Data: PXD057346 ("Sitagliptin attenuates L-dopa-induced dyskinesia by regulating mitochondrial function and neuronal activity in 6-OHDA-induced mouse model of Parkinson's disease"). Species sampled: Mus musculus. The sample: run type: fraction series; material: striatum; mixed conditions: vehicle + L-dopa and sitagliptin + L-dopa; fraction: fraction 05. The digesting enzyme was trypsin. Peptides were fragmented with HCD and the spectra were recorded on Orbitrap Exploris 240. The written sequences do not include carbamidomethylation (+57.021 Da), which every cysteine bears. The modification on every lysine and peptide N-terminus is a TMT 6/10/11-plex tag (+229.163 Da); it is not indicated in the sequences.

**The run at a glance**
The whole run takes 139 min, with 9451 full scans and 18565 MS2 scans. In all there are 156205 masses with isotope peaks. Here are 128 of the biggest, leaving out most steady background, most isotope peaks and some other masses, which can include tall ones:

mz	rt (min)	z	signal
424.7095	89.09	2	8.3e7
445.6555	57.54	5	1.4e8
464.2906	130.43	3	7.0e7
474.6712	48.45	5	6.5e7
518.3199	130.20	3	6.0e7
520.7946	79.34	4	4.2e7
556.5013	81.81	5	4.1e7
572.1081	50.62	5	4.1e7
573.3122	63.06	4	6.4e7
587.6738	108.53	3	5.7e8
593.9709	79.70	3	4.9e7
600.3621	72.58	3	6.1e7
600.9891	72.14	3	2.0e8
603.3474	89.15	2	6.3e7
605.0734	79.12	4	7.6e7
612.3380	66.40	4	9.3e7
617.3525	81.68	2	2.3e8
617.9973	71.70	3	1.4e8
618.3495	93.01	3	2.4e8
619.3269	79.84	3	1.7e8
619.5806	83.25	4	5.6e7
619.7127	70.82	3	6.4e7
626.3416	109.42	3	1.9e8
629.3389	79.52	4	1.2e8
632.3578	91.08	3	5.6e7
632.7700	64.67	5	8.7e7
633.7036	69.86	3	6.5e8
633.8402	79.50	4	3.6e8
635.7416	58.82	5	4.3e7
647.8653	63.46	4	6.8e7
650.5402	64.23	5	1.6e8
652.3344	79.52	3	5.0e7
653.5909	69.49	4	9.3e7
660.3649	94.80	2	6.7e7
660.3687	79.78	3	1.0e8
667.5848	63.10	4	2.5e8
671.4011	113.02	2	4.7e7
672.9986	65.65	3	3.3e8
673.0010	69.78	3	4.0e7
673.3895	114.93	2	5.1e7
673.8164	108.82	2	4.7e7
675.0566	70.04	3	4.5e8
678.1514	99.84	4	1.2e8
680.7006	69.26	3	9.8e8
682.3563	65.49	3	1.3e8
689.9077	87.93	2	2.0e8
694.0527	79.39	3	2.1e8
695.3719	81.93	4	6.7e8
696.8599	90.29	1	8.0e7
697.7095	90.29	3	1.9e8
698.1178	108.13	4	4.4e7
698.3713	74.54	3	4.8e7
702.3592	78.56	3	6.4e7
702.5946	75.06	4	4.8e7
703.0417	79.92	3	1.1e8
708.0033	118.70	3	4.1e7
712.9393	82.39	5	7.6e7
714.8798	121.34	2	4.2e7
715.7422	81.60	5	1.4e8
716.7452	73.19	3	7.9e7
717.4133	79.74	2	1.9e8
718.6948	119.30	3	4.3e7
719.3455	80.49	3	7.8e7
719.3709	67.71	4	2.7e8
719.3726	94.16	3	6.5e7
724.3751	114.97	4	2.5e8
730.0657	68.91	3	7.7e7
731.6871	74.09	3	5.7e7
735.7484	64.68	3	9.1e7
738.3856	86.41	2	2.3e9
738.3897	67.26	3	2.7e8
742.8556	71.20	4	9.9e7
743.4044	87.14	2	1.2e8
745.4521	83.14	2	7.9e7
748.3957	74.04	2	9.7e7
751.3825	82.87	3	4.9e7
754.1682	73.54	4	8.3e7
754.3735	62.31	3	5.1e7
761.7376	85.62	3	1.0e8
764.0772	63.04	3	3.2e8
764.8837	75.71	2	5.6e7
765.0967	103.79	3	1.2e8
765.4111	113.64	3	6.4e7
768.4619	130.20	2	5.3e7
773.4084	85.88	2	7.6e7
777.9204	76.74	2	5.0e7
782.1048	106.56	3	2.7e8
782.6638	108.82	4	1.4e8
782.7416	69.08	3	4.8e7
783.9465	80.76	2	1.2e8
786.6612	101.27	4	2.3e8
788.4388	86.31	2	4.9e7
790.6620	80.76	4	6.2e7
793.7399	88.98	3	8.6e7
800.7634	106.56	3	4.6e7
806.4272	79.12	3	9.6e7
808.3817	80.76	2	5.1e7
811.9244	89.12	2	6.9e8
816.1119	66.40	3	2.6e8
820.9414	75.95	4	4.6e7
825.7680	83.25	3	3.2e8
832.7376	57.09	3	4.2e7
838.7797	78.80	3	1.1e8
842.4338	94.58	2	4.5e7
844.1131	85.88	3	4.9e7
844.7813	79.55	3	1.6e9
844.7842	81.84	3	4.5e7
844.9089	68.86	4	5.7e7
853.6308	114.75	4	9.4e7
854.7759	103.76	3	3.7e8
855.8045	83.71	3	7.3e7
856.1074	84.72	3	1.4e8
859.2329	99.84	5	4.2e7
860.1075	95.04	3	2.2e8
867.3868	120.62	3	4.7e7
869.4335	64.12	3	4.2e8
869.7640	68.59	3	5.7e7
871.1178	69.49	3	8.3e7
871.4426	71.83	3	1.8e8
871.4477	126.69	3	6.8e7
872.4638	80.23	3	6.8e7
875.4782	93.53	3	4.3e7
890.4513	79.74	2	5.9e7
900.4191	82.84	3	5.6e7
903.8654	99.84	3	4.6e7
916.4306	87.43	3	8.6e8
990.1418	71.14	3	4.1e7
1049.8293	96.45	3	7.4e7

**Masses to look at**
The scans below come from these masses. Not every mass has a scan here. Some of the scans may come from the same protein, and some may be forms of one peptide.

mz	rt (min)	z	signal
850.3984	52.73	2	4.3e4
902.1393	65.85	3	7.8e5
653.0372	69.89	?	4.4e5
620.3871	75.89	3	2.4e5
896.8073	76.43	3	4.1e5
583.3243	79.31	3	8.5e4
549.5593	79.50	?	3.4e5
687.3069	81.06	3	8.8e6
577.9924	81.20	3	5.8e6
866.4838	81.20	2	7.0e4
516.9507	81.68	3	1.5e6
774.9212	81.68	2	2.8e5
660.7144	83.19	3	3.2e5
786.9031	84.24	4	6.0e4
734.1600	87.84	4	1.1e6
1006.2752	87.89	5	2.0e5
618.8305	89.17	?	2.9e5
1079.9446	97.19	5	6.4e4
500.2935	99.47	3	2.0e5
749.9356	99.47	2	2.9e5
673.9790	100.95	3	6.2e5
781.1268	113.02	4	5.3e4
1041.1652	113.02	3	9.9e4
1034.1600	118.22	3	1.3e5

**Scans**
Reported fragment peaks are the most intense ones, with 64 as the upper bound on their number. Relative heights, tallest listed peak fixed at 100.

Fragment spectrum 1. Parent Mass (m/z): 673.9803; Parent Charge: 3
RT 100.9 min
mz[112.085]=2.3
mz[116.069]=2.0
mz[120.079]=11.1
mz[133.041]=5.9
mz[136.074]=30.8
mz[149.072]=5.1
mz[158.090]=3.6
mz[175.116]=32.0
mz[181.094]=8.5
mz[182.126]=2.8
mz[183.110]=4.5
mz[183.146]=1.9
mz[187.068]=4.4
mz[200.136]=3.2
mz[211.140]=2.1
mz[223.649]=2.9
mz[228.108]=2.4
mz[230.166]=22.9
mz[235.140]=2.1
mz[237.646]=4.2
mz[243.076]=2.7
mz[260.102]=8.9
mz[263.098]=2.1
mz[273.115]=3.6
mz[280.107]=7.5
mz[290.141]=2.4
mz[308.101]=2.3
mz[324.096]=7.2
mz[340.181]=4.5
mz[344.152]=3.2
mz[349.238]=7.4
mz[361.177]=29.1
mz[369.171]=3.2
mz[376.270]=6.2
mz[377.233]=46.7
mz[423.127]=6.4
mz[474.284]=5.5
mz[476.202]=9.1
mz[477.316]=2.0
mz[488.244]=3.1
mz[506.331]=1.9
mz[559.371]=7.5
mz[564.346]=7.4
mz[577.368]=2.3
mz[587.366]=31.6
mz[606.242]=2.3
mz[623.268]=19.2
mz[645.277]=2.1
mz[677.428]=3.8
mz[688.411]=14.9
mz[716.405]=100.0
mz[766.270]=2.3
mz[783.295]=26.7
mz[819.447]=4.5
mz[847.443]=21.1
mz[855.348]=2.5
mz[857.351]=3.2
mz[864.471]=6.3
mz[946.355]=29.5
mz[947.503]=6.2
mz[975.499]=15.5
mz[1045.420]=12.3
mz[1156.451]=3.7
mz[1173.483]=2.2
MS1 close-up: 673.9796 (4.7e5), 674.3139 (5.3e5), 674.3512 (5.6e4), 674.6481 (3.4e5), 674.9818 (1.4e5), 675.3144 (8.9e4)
Leading candidate: FPLEMQVYCFDADR - almost certain
From: Receptor-type tyrosine-protein phosphatase zeta (Ptprz1, B9EKR1)
Annotated peaks:
  112.085 imm(R-NH3)
  120.079 imm(F)
  133.041 imm(C(cam))
  136.074 imm(Y)
  158.090 y1-NH3
  175.116 y1
  181.094 y3(2+)
  183.146 int PL-CO
  187.068 int DA
  211.140 int PL
  230.166 intact tag
  260.102 int MQ
  263.098 int FD
  273.115 y2-NH3
  280.107 int CF-CO
  290.141 y2
  308.101 int CF
  324.096 int YC
  340.181 int PLE
  344.152 y3-NH3
  349.238 a1
  361.177 y3
  377.233 b1
  423.127 int CFD
  474.284 b2
  476.202 y4
  559.371 a3
  587.366 b3
  606.242 y5-NH3
  623.268 y5
  688.411 a4
  716.405 b4
  766.270 y6-NH3
  783.295 y6
  819.447 a5
  847.443 b5
  946.355 y7
  947.503 a6
  975.499 b6
  1045.420 y8
  1156.451 y9-NH3
  1173.483 y9

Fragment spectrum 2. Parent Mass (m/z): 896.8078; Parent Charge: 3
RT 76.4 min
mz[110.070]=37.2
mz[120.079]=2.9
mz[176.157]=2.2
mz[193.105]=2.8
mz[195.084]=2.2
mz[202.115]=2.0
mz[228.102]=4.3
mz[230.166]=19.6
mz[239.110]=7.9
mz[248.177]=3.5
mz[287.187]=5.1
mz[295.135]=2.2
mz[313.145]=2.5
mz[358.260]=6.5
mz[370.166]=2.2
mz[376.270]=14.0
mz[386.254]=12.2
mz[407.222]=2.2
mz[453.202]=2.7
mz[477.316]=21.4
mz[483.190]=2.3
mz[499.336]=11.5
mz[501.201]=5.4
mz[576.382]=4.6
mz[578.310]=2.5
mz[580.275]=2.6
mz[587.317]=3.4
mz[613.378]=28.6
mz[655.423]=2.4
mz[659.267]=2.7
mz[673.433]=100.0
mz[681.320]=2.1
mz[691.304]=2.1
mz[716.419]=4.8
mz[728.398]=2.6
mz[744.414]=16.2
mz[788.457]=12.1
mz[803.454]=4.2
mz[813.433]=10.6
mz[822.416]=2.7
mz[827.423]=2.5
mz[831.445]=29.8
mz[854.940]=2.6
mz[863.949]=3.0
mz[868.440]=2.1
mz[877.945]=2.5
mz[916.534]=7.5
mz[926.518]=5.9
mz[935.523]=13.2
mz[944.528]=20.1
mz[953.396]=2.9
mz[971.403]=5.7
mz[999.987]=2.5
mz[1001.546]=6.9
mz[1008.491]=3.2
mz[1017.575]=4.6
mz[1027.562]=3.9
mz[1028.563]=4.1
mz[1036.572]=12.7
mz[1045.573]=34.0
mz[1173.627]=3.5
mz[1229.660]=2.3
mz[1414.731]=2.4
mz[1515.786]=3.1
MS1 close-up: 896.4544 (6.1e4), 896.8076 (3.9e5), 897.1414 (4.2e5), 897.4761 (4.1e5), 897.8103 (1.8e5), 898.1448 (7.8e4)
Leading candidate: GVLNMSLTPSQGTHTFDPVTK - almost certain
From: AP-3 complex subunit mu-2 (Ap3m2, Q8R2R9)
Annotated peaks:
  110.070 imm(H)
  120.079 imm(F)
  230.166 intact tag
  239.110 int TH
  287.187 b1
  295.135 int PSQ-H2O
  313.145 int PSQ
  358.260 a2
  370.166 int PSQG
  376.270 y1
  386.254 b2
  477.316 y2
  499.336 b3
  501.201 int HTFD
  576.382 y3
  578.310 y8-H2O(2+)
  587.317 y8(2+)
  613.378 b4
  655.423 y4-H2O
  673.433 y4
  716.419 a5
  744.414 b5
  788.457 y5
  803.454 a6
  813.433 b6-H2O
  822.416 y13(2+)
  831.445 b6
  868.440 b15-H2O(2+)
  916.534 a7
  926.518 b7-H2O
  935.523 y6
  944.528 b7
  1008.491 b17(2+)
  1017.575 a8
  1027.562 b8-H2O
  1028.563 b8-H2O+i
  1036.572 y7
  1045.573 b8
  1173.627 y8
  1229.660 b10
  1414.731 b12
  1515.786 b13

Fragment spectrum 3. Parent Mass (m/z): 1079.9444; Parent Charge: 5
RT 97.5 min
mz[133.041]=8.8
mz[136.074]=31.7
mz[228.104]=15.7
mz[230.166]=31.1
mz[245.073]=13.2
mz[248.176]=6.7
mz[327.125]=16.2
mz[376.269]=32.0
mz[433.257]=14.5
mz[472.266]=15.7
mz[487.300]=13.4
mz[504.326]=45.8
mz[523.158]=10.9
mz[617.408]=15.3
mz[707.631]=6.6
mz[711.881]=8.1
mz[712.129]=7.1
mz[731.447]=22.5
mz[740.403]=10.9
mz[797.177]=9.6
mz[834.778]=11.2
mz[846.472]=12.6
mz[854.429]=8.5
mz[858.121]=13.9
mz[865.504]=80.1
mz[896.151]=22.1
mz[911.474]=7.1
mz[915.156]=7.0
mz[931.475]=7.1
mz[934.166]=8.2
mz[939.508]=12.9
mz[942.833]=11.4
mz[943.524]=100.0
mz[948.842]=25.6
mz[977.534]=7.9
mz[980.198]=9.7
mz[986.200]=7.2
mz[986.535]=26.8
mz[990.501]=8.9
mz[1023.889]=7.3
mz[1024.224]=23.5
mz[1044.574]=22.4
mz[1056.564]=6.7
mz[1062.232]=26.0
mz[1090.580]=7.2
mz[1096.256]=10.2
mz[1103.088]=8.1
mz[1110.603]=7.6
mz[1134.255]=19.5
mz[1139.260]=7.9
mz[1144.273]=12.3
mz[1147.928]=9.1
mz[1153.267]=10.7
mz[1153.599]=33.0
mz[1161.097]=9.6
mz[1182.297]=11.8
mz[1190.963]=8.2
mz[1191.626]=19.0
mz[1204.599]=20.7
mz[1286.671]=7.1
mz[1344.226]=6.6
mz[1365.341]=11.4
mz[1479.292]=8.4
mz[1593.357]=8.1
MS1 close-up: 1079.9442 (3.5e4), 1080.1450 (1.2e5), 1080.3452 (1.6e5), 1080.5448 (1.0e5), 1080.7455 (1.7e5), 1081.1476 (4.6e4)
Leading candidate: YKDPCRLGPGEEKPWAIGTLLDTN(+0.98)GLYDEDVCTPDNLQK - more likely than not / YKDPCR(+0.98)LGPGEEKPWAIGTLLDTNGLYDEDVCTPDNLQK - less likely
From: Sphingomyelin phosphodiesterase 3 (Smpd3, Q9JJY3), if the peptide is right
Annotated peaks for the first candidate:
  133.041 imm(C(cam))
  136.074 imm(Y)
  230.166 intact tag
  245.073 int DE
  327.125 int PDN
  376.269 y1
  433.257 b3(2+)
  472.266 y6(2+)
  487.300 y2-NH3
  504.326 y2
  523.158 int YDED
  617.408 y3
  731.447 y4
  846.472 y5
  858.121 b16(3+)
  865.504 b3
  943.524 y6
  986.200 b20(3+)
  1023.889 b21(3+)
  1024.224 b21(3+)+i
  1044.574 y7
  1062.232 b22(3+)
  1134.255 b24(3+)
  1153.267 b25(3+)
  1153.599 b25(3+)+i
  1190.963 b26(3+)
  1204.599 y8
  1286.671 b16(2+)

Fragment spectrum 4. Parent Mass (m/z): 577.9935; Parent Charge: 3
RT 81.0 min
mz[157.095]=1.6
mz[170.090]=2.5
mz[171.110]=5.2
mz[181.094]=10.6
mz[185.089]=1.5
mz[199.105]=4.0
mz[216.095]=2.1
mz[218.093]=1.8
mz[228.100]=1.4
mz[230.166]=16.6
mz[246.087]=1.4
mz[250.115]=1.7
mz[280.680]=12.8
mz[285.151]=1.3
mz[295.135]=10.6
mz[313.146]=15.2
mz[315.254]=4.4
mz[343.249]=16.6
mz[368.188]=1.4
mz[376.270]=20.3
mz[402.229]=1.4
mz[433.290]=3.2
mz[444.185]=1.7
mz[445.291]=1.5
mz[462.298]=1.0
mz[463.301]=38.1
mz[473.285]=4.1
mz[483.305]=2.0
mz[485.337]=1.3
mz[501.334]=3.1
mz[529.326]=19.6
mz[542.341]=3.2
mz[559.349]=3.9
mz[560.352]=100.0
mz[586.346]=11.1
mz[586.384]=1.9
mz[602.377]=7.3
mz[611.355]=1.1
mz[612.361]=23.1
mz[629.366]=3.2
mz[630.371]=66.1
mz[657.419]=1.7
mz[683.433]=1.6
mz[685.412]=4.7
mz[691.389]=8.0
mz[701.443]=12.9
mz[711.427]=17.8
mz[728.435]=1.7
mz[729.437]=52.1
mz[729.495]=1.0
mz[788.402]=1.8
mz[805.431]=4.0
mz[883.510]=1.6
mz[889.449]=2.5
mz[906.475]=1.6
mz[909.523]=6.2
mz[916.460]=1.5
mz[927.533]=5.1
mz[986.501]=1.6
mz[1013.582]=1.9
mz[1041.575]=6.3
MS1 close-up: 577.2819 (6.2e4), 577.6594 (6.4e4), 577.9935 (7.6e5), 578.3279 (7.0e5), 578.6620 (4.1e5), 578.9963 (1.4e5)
Leading candidate: LWTVPTNMPSK - almost certain
From: Oligodendrocyte-myelin glycoprotein (Omg, Q63912)
Annotated peaks:
  157.095 int PS-CO
  171.110 int PT-CO
  181.094 int PT-H2O
  185.089 int PS
  199.105 int PT
  216.095 int TN
  218.093 int NM-CO
  230.166 intact tag
  246.087 int NM
  280.680 y3(2+)
  295.135 int PTN-H2O
  313.146 int PTN
  315.254 a1
  343.249 b1
  376.270 y1
  444.185 int PTNM
  445.291 y2-H2O
  463.301 y2
  501.334 a2
  529.326 b2
  542.341 y3-H2O
  560.352 y3
  602.377 a3
  612.361 b3-H2O
  630.371 b3
  691.389 y4
  701.443 a4
  711.427 b4-H2O
  729.437 b4
  788.402 y5-NH3
  805.431 y5
  889.449 y6-NH3
  906.475 y6
  909.523 b6-H2O
  927.533 b6
  986.501 y7-NH3
  1013.582 a7
  1041.575 b7

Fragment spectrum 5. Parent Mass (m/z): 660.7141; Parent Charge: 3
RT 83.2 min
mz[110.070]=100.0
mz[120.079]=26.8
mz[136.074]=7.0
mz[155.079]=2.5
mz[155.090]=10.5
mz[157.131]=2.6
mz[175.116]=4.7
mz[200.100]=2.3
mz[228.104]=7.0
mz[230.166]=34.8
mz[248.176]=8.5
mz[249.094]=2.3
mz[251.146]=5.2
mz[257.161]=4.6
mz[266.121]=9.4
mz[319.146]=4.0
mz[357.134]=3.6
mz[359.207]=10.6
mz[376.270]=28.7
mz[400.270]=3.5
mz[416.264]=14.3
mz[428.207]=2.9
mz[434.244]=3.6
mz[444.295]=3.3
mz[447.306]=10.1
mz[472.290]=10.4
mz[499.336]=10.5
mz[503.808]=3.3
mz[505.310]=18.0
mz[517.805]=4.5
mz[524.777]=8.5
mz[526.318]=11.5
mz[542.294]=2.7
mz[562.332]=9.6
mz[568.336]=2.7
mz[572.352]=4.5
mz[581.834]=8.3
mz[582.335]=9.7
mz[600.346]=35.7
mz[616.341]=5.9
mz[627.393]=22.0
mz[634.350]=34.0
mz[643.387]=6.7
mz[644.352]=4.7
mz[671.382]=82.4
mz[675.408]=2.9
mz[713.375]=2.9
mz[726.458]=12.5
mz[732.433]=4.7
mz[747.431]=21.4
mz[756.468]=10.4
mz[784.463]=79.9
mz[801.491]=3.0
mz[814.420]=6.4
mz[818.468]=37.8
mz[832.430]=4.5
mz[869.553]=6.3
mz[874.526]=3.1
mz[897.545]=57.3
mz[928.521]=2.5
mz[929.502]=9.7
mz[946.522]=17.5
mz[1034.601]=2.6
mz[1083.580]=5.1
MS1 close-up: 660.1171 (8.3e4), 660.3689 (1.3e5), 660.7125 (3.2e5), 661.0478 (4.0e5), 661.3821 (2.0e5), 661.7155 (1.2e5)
Leading candidate: ELQALLHQAIEEK - almost certain
From: Mitogen-activated protein kinase kinase kinase 5 (Map3k5, O35099)
Annotated peaks:
  110.070 imm(H)
  200.100 int QA
  230.166 intact tag
  251.146 int LH
  266.121 int HQ
  359.207 b1
  376.270 y1
  444.295 a2
  472.290 b2
  505.310 y2
  517.805 b7(2+)
  542.294 y7(2+)
  572.352 a3
  581.834 b8(2+)
  582.335 b3-H2O
  600.346 b3
  616.341 y3-H2O
  634.350 y3
  643.387 a4
  671.382 b4
  747.431 y4
  756.468 a5
  784.463 b5
  818.468 y5
  869.553 a6
  897.545 b6
  928.521 y6-H2O
  929.502 y6-NH3
  946.522 y6
  1034.601 b7
  1083.580 y7
Further peaks fit a co-eluting peptide: AVVQVFEGTSGIDAK (3+), giving b2 400.270, y2 447.306, b3 499.336, y3 562.332, b4 627.393, y4 675.408, b5 726.458, y5 732.433

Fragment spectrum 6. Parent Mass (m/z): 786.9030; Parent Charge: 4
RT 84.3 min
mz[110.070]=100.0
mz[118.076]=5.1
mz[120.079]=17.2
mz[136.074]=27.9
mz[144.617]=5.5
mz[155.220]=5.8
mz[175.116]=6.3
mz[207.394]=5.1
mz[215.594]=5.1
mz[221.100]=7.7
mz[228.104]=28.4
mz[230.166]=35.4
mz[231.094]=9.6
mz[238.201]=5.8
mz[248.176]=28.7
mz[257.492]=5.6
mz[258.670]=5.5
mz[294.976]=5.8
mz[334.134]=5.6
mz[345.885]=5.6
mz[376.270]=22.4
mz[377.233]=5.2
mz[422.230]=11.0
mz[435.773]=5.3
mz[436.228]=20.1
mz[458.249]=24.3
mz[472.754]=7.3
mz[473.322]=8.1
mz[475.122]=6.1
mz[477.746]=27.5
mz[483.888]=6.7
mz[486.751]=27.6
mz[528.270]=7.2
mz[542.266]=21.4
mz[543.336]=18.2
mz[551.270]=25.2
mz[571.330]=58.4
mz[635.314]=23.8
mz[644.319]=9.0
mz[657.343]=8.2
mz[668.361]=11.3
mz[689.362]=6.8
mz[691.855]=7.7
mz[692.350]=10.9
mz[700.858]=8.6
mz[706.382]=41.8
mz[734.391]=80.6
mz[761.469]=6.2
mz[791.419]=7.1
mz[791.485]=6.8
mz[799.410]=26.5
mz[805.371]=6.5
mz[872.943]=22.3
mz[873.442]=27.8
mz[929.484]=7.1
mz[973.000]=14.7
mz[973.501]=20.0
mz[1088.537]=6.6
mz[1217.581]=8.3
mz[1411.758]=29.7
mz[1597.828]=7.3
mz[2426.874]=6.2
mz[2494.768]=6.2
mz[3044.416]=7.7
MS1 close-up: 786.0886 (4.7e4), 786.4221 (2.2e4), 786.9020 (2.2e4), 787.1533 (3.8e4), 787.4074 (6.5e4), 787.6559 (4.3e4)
Leading candidate: GGNLYHTEVSLFGEPTEFEYLRK - almost certain
From: Golgin subfamily A member 4 (Golga4, Q91VW5)
Annotated peaks:
  110.070 imm(H)
  120.079 imm(F)
  136.074 imm(Y)
  230.166 intact tag
  231.094 int TE
  334.134 int FGE
  376.270 y1
  436.228 b6(2+)
  458.249 b3
  477.746 b7-H2O(2+)
  486.751 b7(2+)
  542.266 b8-H2O(2+)
  543.336 a4
  551.270 b8(2+)
  571.330 b4
  635.314 b10-H2O(2+)
  644.319 b10(2+)
  691.855 b11-H2O(2+)
  692.350 b11-NH3(2+)
  700.858 b11(2+)
  706.382 y9(2+)
  734.391 b5
  791.485 y4-NH3
  799.410 y11(2+)
  872.943 y12(2+)
  873.442 y12(2+)+i
  929.484 y13(2+)
  973.000 y14(2+)
  973.501 y14(2+)+i
  1411.758 y9
  1597.828 y11

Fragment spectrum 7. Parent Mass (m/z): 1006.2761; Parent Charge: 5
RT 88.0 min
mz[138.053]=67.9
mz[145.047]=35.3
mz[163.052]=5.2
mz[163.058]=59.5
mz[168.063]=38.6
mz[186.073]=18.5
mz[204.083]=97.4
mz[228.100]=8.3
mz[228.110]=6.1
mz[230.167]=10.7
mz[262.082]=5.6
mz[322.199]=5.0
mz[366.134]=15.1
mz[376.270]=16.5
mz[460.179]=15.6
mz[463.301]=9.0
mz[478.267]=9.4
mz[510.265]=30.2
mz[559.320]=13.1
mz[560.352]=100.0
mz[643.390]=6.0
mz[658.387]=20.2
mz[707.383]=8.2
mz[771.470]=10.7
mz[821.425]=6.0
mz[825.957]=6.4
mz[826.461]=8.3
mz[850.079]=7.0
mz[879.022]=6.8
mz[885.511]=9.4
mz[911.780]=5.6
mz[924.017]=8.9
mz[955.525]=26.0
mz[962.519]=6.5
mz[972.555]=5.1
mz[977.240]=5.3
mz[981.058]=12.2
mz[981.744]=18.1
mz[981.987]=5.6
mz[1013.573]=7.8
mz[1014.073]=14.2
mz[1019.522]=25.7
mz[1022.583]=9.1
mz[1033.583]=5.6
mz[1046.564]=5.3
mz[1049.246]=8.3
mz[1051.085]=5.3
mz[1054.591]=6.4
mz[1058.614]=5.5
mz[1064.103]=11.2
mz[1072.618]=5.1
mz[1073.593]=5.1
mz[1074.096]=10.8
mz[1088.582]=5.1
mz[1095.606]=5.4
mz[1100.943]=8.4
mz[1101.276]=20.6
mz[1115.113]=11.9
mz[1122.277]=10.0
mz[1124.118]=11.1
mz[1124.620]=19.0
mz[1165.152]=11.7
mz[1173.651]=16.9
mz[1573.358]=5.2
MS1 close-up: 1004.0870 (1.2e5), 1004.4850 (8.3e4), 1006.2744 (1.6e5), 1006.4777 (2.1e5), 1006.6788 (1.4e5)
Leading candidate: SLEVLNLSSNKLWTVPTNM(+15.99)PSK with an N-glycan of about 1865 Da, composition not settled, taking the precursor as the M+1 isotope peak - highly likely
From: Oligodendrocyte-myelin glycoprotein (Omg, Q63912)
Annotated peaks:
  138.053 HexNAc fragment
  168.063 HexNAc-2H2O
  186.073 HexNAc-H2O
  204.083 HexNAc
  230.167 intact tag
  262.082 int NM(+15.99)
  366.134 HexHexNAc
  376.270 y1
  460.179 int PTNM(+15.99)
  463.301 y2
  478.267 y7-CH4SO(2+)
  510.265 y7(2+)
  559.320 b3
  560.352 y3
  643.390 y4-CH4SO
  658.387 b4
  707.383 y4
  771.470 b5
  821.425 y5
  879.022 b12(2+)
  885.511 b6
  955.525 y7-CH4SO
  1013.573 b14-H2O(2+)
  1014.073 b14-NH3(2+)
  1019.522 y7
  1022.583 b14(2+)
  1054.591 Y0(3+)
  1122.277 Y1(3+)

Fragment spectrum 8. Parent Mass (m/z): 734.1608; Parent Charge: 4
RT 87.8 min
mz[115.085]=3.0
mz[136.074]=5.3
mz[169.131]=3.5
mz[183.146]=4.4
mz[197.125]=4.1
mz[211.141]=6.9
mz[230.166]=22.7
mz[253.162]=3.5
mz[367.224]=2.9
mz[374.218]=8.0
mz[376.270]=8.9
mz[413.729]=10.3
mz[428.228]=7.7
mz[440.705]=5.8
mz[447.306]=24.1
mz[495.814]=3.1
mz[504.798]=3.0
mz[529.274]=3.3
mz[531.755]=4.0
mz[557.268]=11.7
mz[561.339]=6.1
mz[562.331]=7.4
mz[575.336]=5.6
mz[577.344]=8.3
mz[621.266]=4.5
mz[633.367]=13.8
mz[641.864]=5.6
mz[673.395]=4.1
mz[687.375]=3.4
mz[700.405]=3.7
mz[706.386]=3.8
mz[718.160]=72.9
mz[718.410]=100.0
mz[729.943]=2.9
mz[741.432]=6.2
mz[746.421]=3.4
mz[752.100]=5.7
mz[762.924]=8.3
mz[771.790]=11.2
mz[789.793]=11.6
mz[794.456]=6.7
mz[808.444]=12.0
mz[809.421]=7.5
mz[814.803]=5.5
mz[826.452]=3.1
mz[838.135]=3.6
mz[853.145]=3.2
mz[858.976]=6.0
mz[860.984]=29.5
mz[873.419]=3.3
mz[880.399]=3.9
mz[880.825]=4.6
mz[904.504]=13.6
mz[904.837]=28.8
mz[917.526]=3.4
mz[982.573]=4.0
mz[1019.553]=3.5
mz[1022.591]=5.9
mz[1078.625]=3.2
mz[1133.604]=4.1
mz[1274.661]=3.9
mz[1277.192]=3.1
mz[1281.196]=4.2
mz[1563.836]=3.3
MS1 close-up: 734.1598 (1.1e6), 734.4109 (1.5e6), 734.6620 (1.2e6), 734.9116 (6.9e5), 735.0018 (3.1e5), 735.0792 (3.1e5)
Leading candidate: M(+15.99)DELRPLIPVLEEYKADAK - almost certain
From: Noelin (Olfm1, O88998)
Annotated peaks:
  136.074 imm(Y)
  230.166 intact tag
  376.270 y1
  428.228 b2-CH4SO
  447.306 y2
  495.814 y5(2+)
  557.268 b3-CH4SO
  562.331 y3
  577.344 y6(2+)
  621.266 b3
  633.367 y4
  641.864 y7(2+)
  706.386 y8(2+)
  718.160 parent-CH4SO(4+)
  718.410 parent-CH4SO(4+)+i
  762.924 y9(2+)
  771.790 y16(3+)
  814.803 y17(3+)
  826.452 b12(2+)
  853.145 y18(3+)
  860.984 y11(2+)
  873.419 b5-NH3
  917.526 y12(2+)
  1022.591 y14(2+)

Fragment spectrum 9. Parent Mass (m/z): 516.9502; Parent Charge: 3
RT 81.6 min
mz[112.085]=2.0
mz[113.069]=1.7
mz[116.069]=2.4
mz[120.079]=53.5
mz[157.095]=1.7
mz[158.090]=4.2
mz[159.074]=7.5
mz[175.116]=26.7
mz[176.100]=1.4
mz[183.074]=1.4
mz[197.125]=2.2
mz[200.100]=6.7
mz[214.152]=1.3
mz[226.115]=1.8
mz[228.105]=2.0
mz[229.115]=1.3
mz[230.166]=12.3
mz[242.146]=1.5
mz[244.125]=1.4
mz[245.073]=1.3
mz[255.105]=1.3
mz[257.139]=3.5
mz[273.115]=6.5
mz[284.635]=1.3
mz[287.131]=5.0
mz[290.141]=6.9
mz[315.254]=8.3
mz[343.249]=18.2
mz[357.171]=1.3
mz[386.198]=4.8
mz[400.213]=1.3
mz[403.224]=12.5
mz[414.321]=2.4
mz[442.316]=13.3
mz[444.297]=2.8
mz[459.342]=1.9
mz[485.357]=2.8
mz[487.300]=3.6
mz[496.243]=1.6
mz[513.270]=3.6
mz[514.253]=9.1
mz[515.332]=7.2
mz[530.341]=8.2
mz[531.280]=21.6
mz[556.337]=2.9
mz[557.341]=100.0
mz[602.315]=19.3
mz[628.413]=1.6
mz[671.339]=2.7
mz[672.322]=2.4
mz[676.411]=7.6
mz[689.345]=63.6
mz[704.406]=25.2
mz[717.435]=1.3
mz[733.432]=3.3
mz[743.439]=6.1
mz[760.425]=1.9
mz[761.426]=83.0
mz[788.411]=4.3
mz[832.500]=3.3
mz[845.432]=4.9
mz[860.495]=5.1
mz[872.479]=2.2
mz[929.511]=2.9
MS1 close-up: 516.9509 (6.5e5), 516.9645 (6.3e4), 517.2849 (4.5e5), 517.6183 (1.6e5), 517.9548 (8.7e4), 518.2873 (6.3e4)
Leading candidate: LVDFGVSAQLDR - almost certain
From: Misshapen-like kinase 1 (Mink1, Q9JM52) (or a close relative)
Annotated peaks:
  112.085 imm(R-NH3)
  120.079 imm(F)
  157.095 int GV
  158.090 y1-NH3
  159.074 int SA
  175.116 y1
  200.100 int AQ
  214.152 int QL-CO
  226.115 int GVS-H2O
  229.115 int LD
  230.166 intact tag
  242.146 int QL
  244.125 int GVS
  257.139 y4-H2O(2+)
  273.115 y2-NH3
  287.131 int SAQ
  290.141 y2
  315.254 a1
  343.249 b1
  357.171 int QLD
  386.198 y3-NH3
  400.213 int SAQL
  403.224 y3
  414.321 a2
  442.316 b2
  513.270 y4-H2O
  514.253 y4-NH3
  531.280 y4
  557.341 b3
  602.315 y5
  671.339 y6-H2O
  672.322 y6-NH3
  676.411 a4
  689.345 y6
  704.406 b4
  733.432 a5
  761.426 b5
  788.411 y7
  832.500 a6
  845.432 y8
  860.495 b6
  929.511 b7-H2O

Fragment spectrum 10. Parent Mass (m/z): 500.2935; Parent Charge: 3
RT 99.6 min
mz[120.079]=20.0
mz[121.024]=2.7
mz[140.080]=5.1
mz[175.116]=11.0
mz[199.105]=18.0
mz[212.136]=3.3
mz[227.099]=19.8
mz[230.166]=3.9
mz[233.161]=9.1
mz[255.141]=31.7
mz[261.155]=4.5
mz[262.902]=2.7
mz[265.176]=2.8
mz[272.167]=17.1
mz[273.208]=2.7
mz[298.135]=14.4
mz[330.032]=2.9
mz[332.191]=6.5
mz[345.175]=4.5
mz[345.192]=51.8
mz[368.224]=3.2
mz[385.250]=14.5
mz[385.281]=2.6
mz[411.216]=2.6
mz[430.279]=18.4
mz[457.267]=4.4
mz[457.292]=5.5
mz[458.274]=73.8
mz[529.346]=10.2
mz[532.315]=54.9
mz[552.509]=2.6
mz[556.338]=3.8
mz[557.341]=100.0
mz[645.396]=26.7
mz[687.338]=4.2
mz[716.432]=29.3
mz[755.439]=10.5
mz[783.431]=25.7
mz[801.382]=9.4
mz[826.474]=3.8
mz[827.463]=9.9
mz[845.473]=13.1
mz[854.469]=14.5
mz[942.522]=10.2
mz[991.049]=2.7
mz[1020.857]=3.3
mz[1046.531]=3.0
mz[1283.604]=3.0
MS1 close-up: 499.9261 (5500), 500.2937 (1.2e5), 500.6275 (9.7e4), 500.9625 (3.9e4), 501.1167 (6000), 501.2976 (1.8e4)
Leading candidate: DIVPEALFLPR - almost certain
From: Cadherin-6 (Cdh6, P97326)
Annotated peaks:
  120.079 imm(F)
  175.116 y1
  199.105 int PE-CO
  227.099 int PE
  230.166 intact tag
  233.161 int LF-CO
  255.141 y2-NH3
  261.155 int LF
  272.167 y2
  298.135 int PEA
  332.191 int ALF
  345.192 b1
  368.224 y3-NH3
  385.250 y3
  411.216 int PEAL
  430.279 a2
  458.274 b2
  529.346 a3
  532.315 y4
  557.341 b3
  645.396 y5
  716.432 y6
  755.439 a5
  783.431 b5
  826.474 a6
  827.463 y7-H2O
  845.473 y7
  854.469 b6
  942.522 y8

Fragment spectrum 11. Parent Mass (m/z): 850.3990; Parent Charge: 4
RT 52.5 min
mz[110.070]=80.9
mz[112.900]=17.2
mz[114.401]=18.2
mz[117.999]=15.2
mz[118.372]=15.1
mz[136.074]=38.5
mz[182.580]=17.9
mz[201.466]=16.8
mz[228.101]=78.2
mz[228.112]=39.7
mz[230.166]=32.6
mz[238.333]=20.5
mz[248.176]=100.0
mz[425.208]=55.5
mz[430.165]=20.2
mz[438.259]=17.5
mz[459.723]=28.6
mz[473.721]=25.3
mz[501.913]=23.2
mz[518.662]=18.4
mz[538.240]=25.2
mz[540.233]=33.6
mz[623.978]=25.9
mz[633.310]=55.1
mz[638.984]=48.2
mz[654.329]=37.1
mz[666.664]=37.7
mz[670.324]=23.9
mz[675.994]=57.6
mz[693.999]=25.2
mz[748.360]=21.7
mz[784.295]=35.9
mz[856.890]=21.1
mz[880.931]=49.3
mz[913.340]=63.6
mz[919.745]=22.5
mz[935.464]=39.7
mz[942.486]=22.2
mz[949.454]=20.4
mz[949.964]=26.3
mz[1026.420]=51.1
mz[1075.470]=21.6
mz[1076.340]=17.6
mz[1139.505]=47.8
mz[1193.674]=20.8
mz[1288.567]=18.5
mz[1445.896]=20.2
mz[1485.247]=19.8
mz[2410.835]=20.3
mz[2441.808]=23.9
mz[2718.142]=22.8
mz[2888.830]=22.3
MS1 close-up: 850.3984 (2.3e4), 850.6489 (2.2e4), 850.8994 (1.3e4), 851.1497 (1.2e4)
Leading candidate: not identified

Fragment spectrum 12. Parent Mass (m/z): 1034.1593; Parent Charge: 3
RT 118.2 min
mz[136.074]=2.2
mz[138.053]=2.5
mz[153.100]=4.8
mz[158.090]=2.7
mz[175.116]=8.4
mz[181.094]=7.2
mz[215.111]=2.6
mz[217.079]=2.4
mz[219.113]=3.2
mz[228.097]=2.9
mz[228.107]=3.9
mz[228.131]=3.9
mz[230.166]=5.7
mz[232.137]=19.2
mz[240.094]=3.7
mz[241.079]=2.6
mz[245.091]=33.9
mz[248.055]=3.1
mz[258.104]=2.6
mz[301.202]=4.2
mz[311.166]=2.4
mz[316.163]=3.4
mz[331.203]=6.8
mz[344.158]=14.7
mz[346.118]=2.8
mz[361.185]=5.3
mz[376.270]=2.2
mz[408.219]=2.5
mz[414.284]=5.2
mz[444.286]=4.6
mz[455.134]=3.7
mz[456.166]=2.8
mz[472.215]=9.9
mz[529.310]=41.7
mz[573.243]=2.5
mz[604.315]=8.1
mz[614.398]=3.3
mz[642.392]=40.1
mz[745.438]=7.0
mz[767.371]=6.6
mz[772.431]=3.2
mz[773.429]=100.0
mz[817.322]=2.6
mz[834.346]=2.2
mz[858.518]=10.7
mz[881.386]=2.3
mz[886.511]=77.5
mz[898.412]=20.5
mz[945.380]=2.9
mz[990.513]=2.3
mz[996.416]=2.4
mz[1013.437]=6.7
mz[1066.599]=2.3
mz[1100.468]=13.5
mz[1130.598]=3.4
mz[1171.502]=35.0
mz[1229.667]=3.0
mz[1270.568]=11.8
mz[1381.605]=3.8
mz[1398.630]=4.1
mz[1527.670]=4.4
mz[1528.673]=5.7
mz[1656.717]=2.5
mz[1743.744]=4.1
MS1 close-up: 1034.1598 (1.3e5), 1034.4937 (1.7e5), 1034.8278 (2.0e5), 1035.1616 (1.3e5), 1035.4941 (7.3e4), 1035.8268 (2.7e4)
Leading candidate: ALDIMIPM(+15.99)VQSEEQVASDMYCLVGR - almost certain
From: Mitogen-activated protein kinase kinase kinase 5 (Map3k5, O35099)
Annotated peaks:
  136.074 imm(Y)
  158.090 y1-NH3
  175.116 y1
  215.111 y2-NH3
  217.079 int SE
  228.131 int VQ
  230.166 intact tag
  232.137 y2
  240.094 int EQ-H2O
  245.091 int PM(+15.99)
  258.104 int EQ
  301.202 b1
  331.203 y3
  344.158 int PM(+15.99)V
  346.118 int SEE
  414.284 b2
  444.286 y4
  455.134 int MYC
  472.215 int PM(+15.99)VQ
  529.310 b3
  604.315 y5
  614.398 a4
  642.392 b4
  745.438 a5
  767.371 y6
  773.429 b5
  858.518 a6
  881.386 y7-NH3
  886.511 b6
  898.412 y7
  996.416 y8-NH3
  1013.437 y8
  1066.599 b8-CH4SO
  1100.468 y9
  1130.598 b8
  1171.502 y10
  1229.667 b9
  1270.568 y11
  1381.605 y12-NH3
  1398.630 y12
  1527.670 y13
  1528.673 y13+i
  1656.717 y14
  1743.744 y15

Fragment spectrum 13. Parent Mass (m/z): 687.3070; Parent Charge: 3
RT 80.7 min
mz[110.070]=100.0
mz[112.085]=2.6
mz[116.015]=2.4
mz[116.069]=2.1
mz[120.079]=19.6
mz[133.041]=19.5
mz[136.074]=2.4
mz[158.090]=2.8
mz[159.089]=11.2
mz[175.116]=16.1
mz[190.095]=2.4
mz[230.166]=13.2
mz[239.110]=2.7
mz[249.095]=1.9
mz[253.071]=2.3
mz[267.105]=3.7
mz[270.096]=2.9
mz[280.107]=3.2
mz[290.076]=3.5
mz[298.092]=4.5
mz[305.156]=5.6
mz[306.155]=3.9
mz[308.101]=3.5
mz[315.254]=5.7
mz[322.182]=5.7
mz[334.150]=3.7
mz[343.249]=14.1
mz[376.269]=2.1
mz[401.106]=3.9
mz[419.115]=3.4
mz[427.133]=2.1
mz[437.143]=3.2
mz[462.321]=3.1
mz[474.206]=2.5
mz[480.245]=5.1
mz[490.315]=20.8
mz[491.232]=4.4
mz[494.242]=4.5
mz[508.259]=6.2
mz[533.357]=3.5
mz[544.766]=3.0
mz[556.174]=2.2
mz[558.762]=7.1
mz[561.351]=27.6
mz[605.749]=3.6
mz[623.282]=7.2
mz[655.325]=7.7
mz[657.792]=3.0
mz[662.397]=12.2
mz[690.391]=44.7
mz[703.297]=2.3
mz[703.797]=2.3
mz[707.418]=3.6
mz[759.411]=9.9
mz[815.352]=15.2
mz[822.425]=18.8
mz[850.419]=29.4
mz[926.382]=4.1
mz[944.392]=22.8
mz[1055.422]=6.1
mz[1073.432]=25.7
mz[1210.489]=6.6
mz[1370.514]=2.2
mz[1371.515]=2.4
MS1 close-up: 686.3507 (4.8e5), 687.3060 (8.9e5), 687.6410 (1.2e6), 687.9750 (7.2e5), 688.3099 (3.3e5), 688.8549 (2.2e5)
Leading candidate: LFAECHEECFWFR - almost certain
From: OCIA domain-containing protein 1 (Ociad1, Q9CRD0)
Annotated peaks:
  110.070 imm(H)
  112.085 imm(R-NH3)
  120.079 imm(F)
  133.041 imm(C(cam))
  158.090 y1-NH3
  159.089 imm(W)
  175.116 y1
  230.166 intact tag
  239.110 int HE-CO
  249.095 int HE-H2O
  267.105 int HE
  270.096 int CH-CO
  280.107 int CF-CO
  290.076 int EC
  298.092 int CH
  305.156 y2-NH3
  306.155 int FW-CO
  308.101 int CF
  315.254 a1
  322.182 y2
  334.150 int FW
  343.249 b1
  401.106 int EEC-H2O
  419.115 int EEC
  427.133 int ECH
  437.143 int ECF
  462.321 a2
  490.315 b2
  491.232 y3-NH3
  494.242 b6(2+)
  508.259 y3
  533.357 a3
  556.174 int ECHE
  558.762 b7(2+)
  561.351 b3
  605.749 y8(2+)
  623.282 b8(2+)
  655.325 y4
  662.397 a4
  690.391 b4
  703.297 b9(2+)
  703.797 b9(2+)+i
  815.352 y5
  822.425 a5
  850.419 b5
  926.382 y6-H2O
  944.392 y6
  1055.422 y7-H2O
  1073.432 y7
  1210.489 y8
  1370.514 y9
  1371.515 y9+i

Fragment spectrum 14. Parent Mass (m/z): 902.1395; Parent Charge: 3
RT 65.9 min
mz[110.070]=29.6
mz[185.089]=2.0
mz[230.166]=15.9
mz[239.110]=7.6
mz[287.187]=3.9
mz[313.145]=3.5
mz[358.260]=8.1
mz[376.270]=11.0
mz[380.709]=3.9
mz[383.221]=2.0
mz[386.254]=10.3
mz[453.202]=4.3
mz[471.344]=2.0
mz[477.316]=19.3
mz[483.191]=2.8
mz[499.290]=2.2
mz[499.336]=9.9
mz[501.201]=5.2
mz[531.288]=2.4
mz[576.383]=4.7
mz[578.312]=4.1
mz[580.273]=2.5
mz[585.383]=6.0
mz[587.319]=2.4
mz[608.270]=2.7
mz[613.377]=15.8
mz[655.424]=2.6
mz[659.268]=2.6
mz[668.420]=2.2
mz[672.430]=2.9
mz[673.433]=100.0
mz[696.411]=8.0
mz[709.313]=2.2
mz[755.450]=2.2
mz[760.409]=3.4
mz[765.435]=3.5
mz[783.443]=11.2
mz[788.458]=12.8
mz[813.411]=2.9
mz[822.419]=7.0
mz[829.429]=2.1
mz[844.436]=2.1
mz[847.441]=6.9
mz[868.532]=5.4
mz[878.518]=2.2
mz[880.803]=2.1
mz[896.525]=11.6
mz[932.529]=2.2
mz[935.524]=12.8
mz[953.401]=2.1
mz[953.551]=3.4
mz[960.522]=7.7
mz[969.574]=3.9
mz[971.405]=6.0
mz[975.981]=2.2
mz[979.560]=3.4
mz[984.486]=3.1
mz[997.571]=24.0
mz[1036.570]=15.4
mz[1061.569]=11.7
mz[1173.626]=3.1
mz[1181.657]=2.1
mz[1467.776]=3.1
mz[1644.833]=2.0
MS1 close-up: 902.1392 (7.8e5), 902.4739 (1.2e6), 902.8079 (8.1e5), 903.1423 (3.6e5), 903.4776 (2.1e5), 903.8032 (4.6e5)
Compared with scan 2, this peptide measures about 16.00 Da heavier. The peaks in common include that scan's y3, y4, y5, y6, y7, y8, y8(2+) and y13(2+). Moved by the same mass: that scan's b5 to 760.409, b6 to 847.441, b7 to 960.522, b8 to 1061.569.
Leading candidate: GVLNM(+15.99)SLTPSQGTHTFDPVTK - almost certain
From: AP-3 complex subunit mu-2 (Ap3m2, Q8R2R9)
Annotated peaks:
  110.070 imm(H)
  185.089 int PS
  230.166 intact tag
  239.110 int TH
  287.187 b1
  313.145 int PSQ
  358.260 a2
  376.270 y1
  386.254 b2
  471.344 a3
  477.316 y2
  499.336 b3
  501.201 int HTFD
  576.383 y3
  578.312 y8-H2O(2+)
  585.383 a4
  587.319 y8(2+)
  608.270 int PSQGTH
  613.377 b4
  655.424 y4-H2O
  673.433 y4
  696.411 b5-CH4SO
  760.409 b5
  783.443 b6-CH4SO
  788.458 y5
  813.411 y13-H2O(2+)
  822.419 y13(2+)
  829.429 b6-H2O
  847.441 b6
  880.803 parent-CH4SO(3+)
  896.525 b7-CH4SO
  932.529 a7
  935.524 y6
  960.522 b7
  997.571 b8-CH4SO
  1036.570 y7
  1061.569 b8
  1173.626 y8
  1181.657 b10-CH4SO
  1467.776 b13-CH4SO

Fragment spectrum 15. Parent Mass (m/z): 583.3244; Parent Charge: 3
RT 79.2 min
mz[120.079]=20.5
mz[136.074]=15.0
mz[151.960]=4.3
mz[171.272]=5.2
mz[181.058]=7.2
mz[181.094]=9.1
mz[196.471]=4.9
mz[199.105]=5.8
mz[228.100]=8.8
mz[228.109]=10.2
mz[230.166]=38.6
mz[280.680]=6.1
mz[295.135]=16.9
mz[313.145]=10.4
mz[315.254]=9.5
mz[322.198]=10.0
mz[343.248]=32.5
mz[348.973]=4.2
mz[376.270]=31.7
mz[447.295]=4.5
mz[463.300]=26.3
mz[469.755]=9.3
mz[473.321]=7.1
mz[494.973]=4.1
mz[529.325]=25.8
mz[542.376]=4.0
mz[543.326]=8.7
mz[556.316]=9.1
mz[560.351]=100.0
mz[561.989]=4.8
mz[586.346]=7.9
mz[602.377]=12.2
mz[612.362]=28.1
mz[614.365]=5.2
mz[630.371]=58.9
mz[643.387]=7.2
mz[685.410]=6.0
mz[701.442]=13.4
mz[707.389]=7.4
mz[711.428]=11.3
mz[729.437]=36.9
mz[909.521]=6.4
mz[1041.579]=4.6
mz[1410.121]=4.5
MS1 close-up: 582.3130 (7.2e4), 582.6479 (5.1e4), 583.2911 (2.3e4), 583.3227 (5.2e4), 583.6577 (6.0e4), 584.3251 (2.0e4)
Against scan 4, this peptide measures about 15.99 Da heavier. Shared peaks include that scan's b2, b3, b4, b7, y1, y2, y3 and y3(2+). Shifted by that mass: scan 4's y4 to 707.389.
Leading candidate: LWTVPTNM(+15.99)PSK - almost certain
From: Oligodendrocyte-myelin glycoprotein (Omg, Q63912)
Annotated peaks:
  181.094 int PT-H2O
  199.105 int PT
  230.166 intact tag
  280.680 y3(2+)
  295.135 int PTN-H2O
  313.145 int PTN
  315.254 a1
  343.248 b1
  376.270 y1
  463.300 y2
  529.325 b2
  543.326 y3-NH3
  560.351 y3
  561.989 parent-CH4SO(3+)
  602.377 a3
  612.362 b3-H2O
  630.371 b3
  643.387 y4-CH4SO
  701.442 a4
  707.389 y4
  711.428 b4-H2O
  729.437 b4
  909.521 b6-H2O
  1041.579 b7

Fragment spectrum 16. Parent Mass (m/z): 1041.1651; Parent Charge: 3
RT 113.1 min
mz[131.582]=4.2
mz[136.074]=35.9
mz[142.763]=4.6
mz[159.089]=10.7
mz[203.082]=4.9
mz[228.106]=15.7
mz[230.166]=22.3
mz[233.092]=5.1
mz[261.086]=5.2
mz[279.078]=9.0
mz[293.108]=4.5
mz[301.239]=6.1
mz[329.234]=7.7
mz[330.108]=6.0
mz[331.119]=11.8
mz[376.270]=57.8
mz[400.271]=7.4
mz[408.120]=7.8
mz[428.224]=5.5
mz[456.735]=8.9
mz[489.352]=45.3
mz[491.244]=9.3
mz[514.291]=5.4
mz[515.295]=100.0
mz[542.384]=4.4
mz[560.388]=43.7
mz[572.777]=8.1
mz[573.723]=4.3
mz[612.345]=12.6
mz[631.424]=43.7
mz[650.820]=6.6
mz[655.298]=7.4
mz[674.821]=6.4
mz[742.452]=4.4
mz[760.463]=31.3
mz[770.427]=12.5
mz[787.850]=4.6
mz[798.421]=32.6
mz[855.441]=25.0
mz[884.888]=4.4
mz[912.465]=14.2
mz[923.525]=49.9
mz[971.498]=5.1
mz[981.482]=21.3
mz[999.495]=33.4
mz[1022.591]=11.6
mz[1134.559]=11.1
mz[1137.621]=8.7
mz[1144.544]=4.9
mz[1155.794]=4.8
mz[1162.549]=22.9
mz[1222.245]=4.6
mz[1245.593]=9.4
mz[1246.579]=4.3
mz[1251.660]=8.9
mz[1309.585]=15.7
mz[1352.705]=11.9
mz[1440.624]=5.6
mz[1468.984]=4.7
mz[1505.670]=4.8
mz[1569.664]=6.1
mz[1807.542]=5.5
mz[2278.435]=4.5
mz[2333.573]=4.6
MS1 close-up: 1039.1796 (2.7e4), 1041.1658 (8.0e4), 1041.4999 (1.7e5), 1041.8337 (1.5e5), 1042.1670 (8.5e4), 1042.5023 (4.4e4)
Leading candidate: VADPWGGSYM(+15.99)MESLTNDVYEAALK - almost certain
From: Methylmalonyl-CoA mutase, mitochondrial (Mmut, P16332)
Annotated peaks:
  136.074 imm(Y)
  159.089 imm(W)
  230.166 intact tag
  233.092 int ME-CO
  261.086 int ME
  279.078 int M(+15.99)M
  293.108 int YE
  301.239 a1
  329.234 b1
  331.119 int TND
  376.270 y1
  400.271 b2
  408.120 int M(+15.99)ME
  489.352 y2
  515.295 b3
  560.388 y3
  612.345 b4
  631.424 y4
  742.452 y5-H2O
  760.463 y5
  770.427 a5
  798.421 b5
  855.441 b6
  912.465 b7
  923.525 y6
  971.498 a8
  981.482 b8-H2O
  999.495 b8
  1022.591 y7
  1134.559 a9
  1137.621 y8
  1144.544 b9-H2O
  1162.549 b9
  1245.593 b10-CH4SO
  1246.579 y20-H2O(2+)
  1251.660 y9
  1309.585 b10
  1352.705 y10
  1440.624 b11
  1505.670 b12-CH4SO
  1569.664 b12

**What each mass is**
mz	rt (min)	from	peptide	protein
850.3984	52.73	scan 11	unassigned	-
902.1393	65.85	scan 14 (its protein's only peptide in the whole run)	GVLNM(+15.99)SLTPSQGTHTFDPVTK	Ap3m2 (rests on one peptide)
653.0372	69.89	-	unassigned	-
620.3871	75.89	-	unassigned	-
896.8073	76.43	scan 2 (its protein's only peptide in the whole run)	GVLNMSLTPSQGTHTFDPVTK	Ap3m2 (rests on one peptide)
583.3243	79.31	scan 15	LWTVPTNM(+15.99)PSK	Omg
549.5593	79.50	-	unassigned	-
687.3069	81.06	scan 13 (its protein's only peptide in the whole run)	LFAECHEECFWFR	Ociad1 (rests on one peptide)
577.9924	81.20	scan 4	LWTVPTNMPSK	Omg
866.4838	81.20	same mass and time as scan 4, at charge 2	LWTVPTNMPSK	Omg
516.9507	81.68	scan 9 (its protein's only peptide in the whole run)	LVDFGVSAQLDR	Mink1 (or a close relative) (rests on one peptide)
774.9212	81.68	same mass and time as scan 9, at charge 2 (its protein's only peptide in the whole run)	LVDFGVSAQLDR	Mink1 (or a close relative) (rests on one peptide)
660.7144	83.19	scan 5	ELQALLHQAIEEK	Map3k5
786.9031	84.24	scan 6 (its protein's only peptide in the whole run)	GGNLYHTEVSLFGEPTEFEYLRK	Golga4 (rests on one peptide)
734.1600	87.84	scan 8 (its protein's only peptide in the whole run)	M(+15.99)DELRPLIPVLEEYKADAK	Olfm1 (rests on one peptide)
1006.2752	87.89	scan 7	SLEVLNLSSNKLWTVPTNM(+15.99)PSK carrying about 1865 Da of N-glycan of unsettled composition, taking the precursor as the M+1 isotope peak	Omg
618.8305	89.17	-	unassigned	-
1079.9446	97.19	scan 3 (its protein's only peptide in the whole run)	YKDPCRLGPGEEKPWAIGTLLDTN(+0.98)GLYDEDVCTPDNLQK (uncertain)	Smpd3, if the peptide is right (rests on one peptide)
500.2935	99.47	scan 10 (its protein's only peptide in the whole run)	DIVPEALFLPR	Cdh6 (rests on one peptide)
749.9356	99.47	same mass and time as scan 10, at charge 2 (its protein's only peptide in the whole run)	DIVPEALFLPR	Cdh6 (rests on one peptide)
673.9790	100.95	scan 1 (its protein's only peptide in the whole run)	FPLEMQVYCFDADR	Ptprz1 (rests on one peptide)
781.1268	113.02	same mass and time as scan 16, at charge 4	VADPWGGSYM(+15.99)MESLTNDVYEAALK	Mmut
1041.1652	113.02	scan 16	VADPWGGSYM(+15.99)MESLTNDVYEAALK	Mmut
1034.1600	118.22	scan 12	ALDIMIPM(+15.99)VQSEEQVASDMYCLVGR	Map3k5

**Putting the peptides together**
- Scans 4, 7 and 15: 2 peptides of Oligodendrocyte-myelin glycoprotein (Omg, Q63912). These scans cover residues 147-168 of its 440 residues.
- Scans 5 and 12: 2 peptides of Mitogen-activated protein kinase kinase kinase 5 (Map3k5, O35099). These scans cover residues 378-402 and 1272-1284 of its 1380 residues.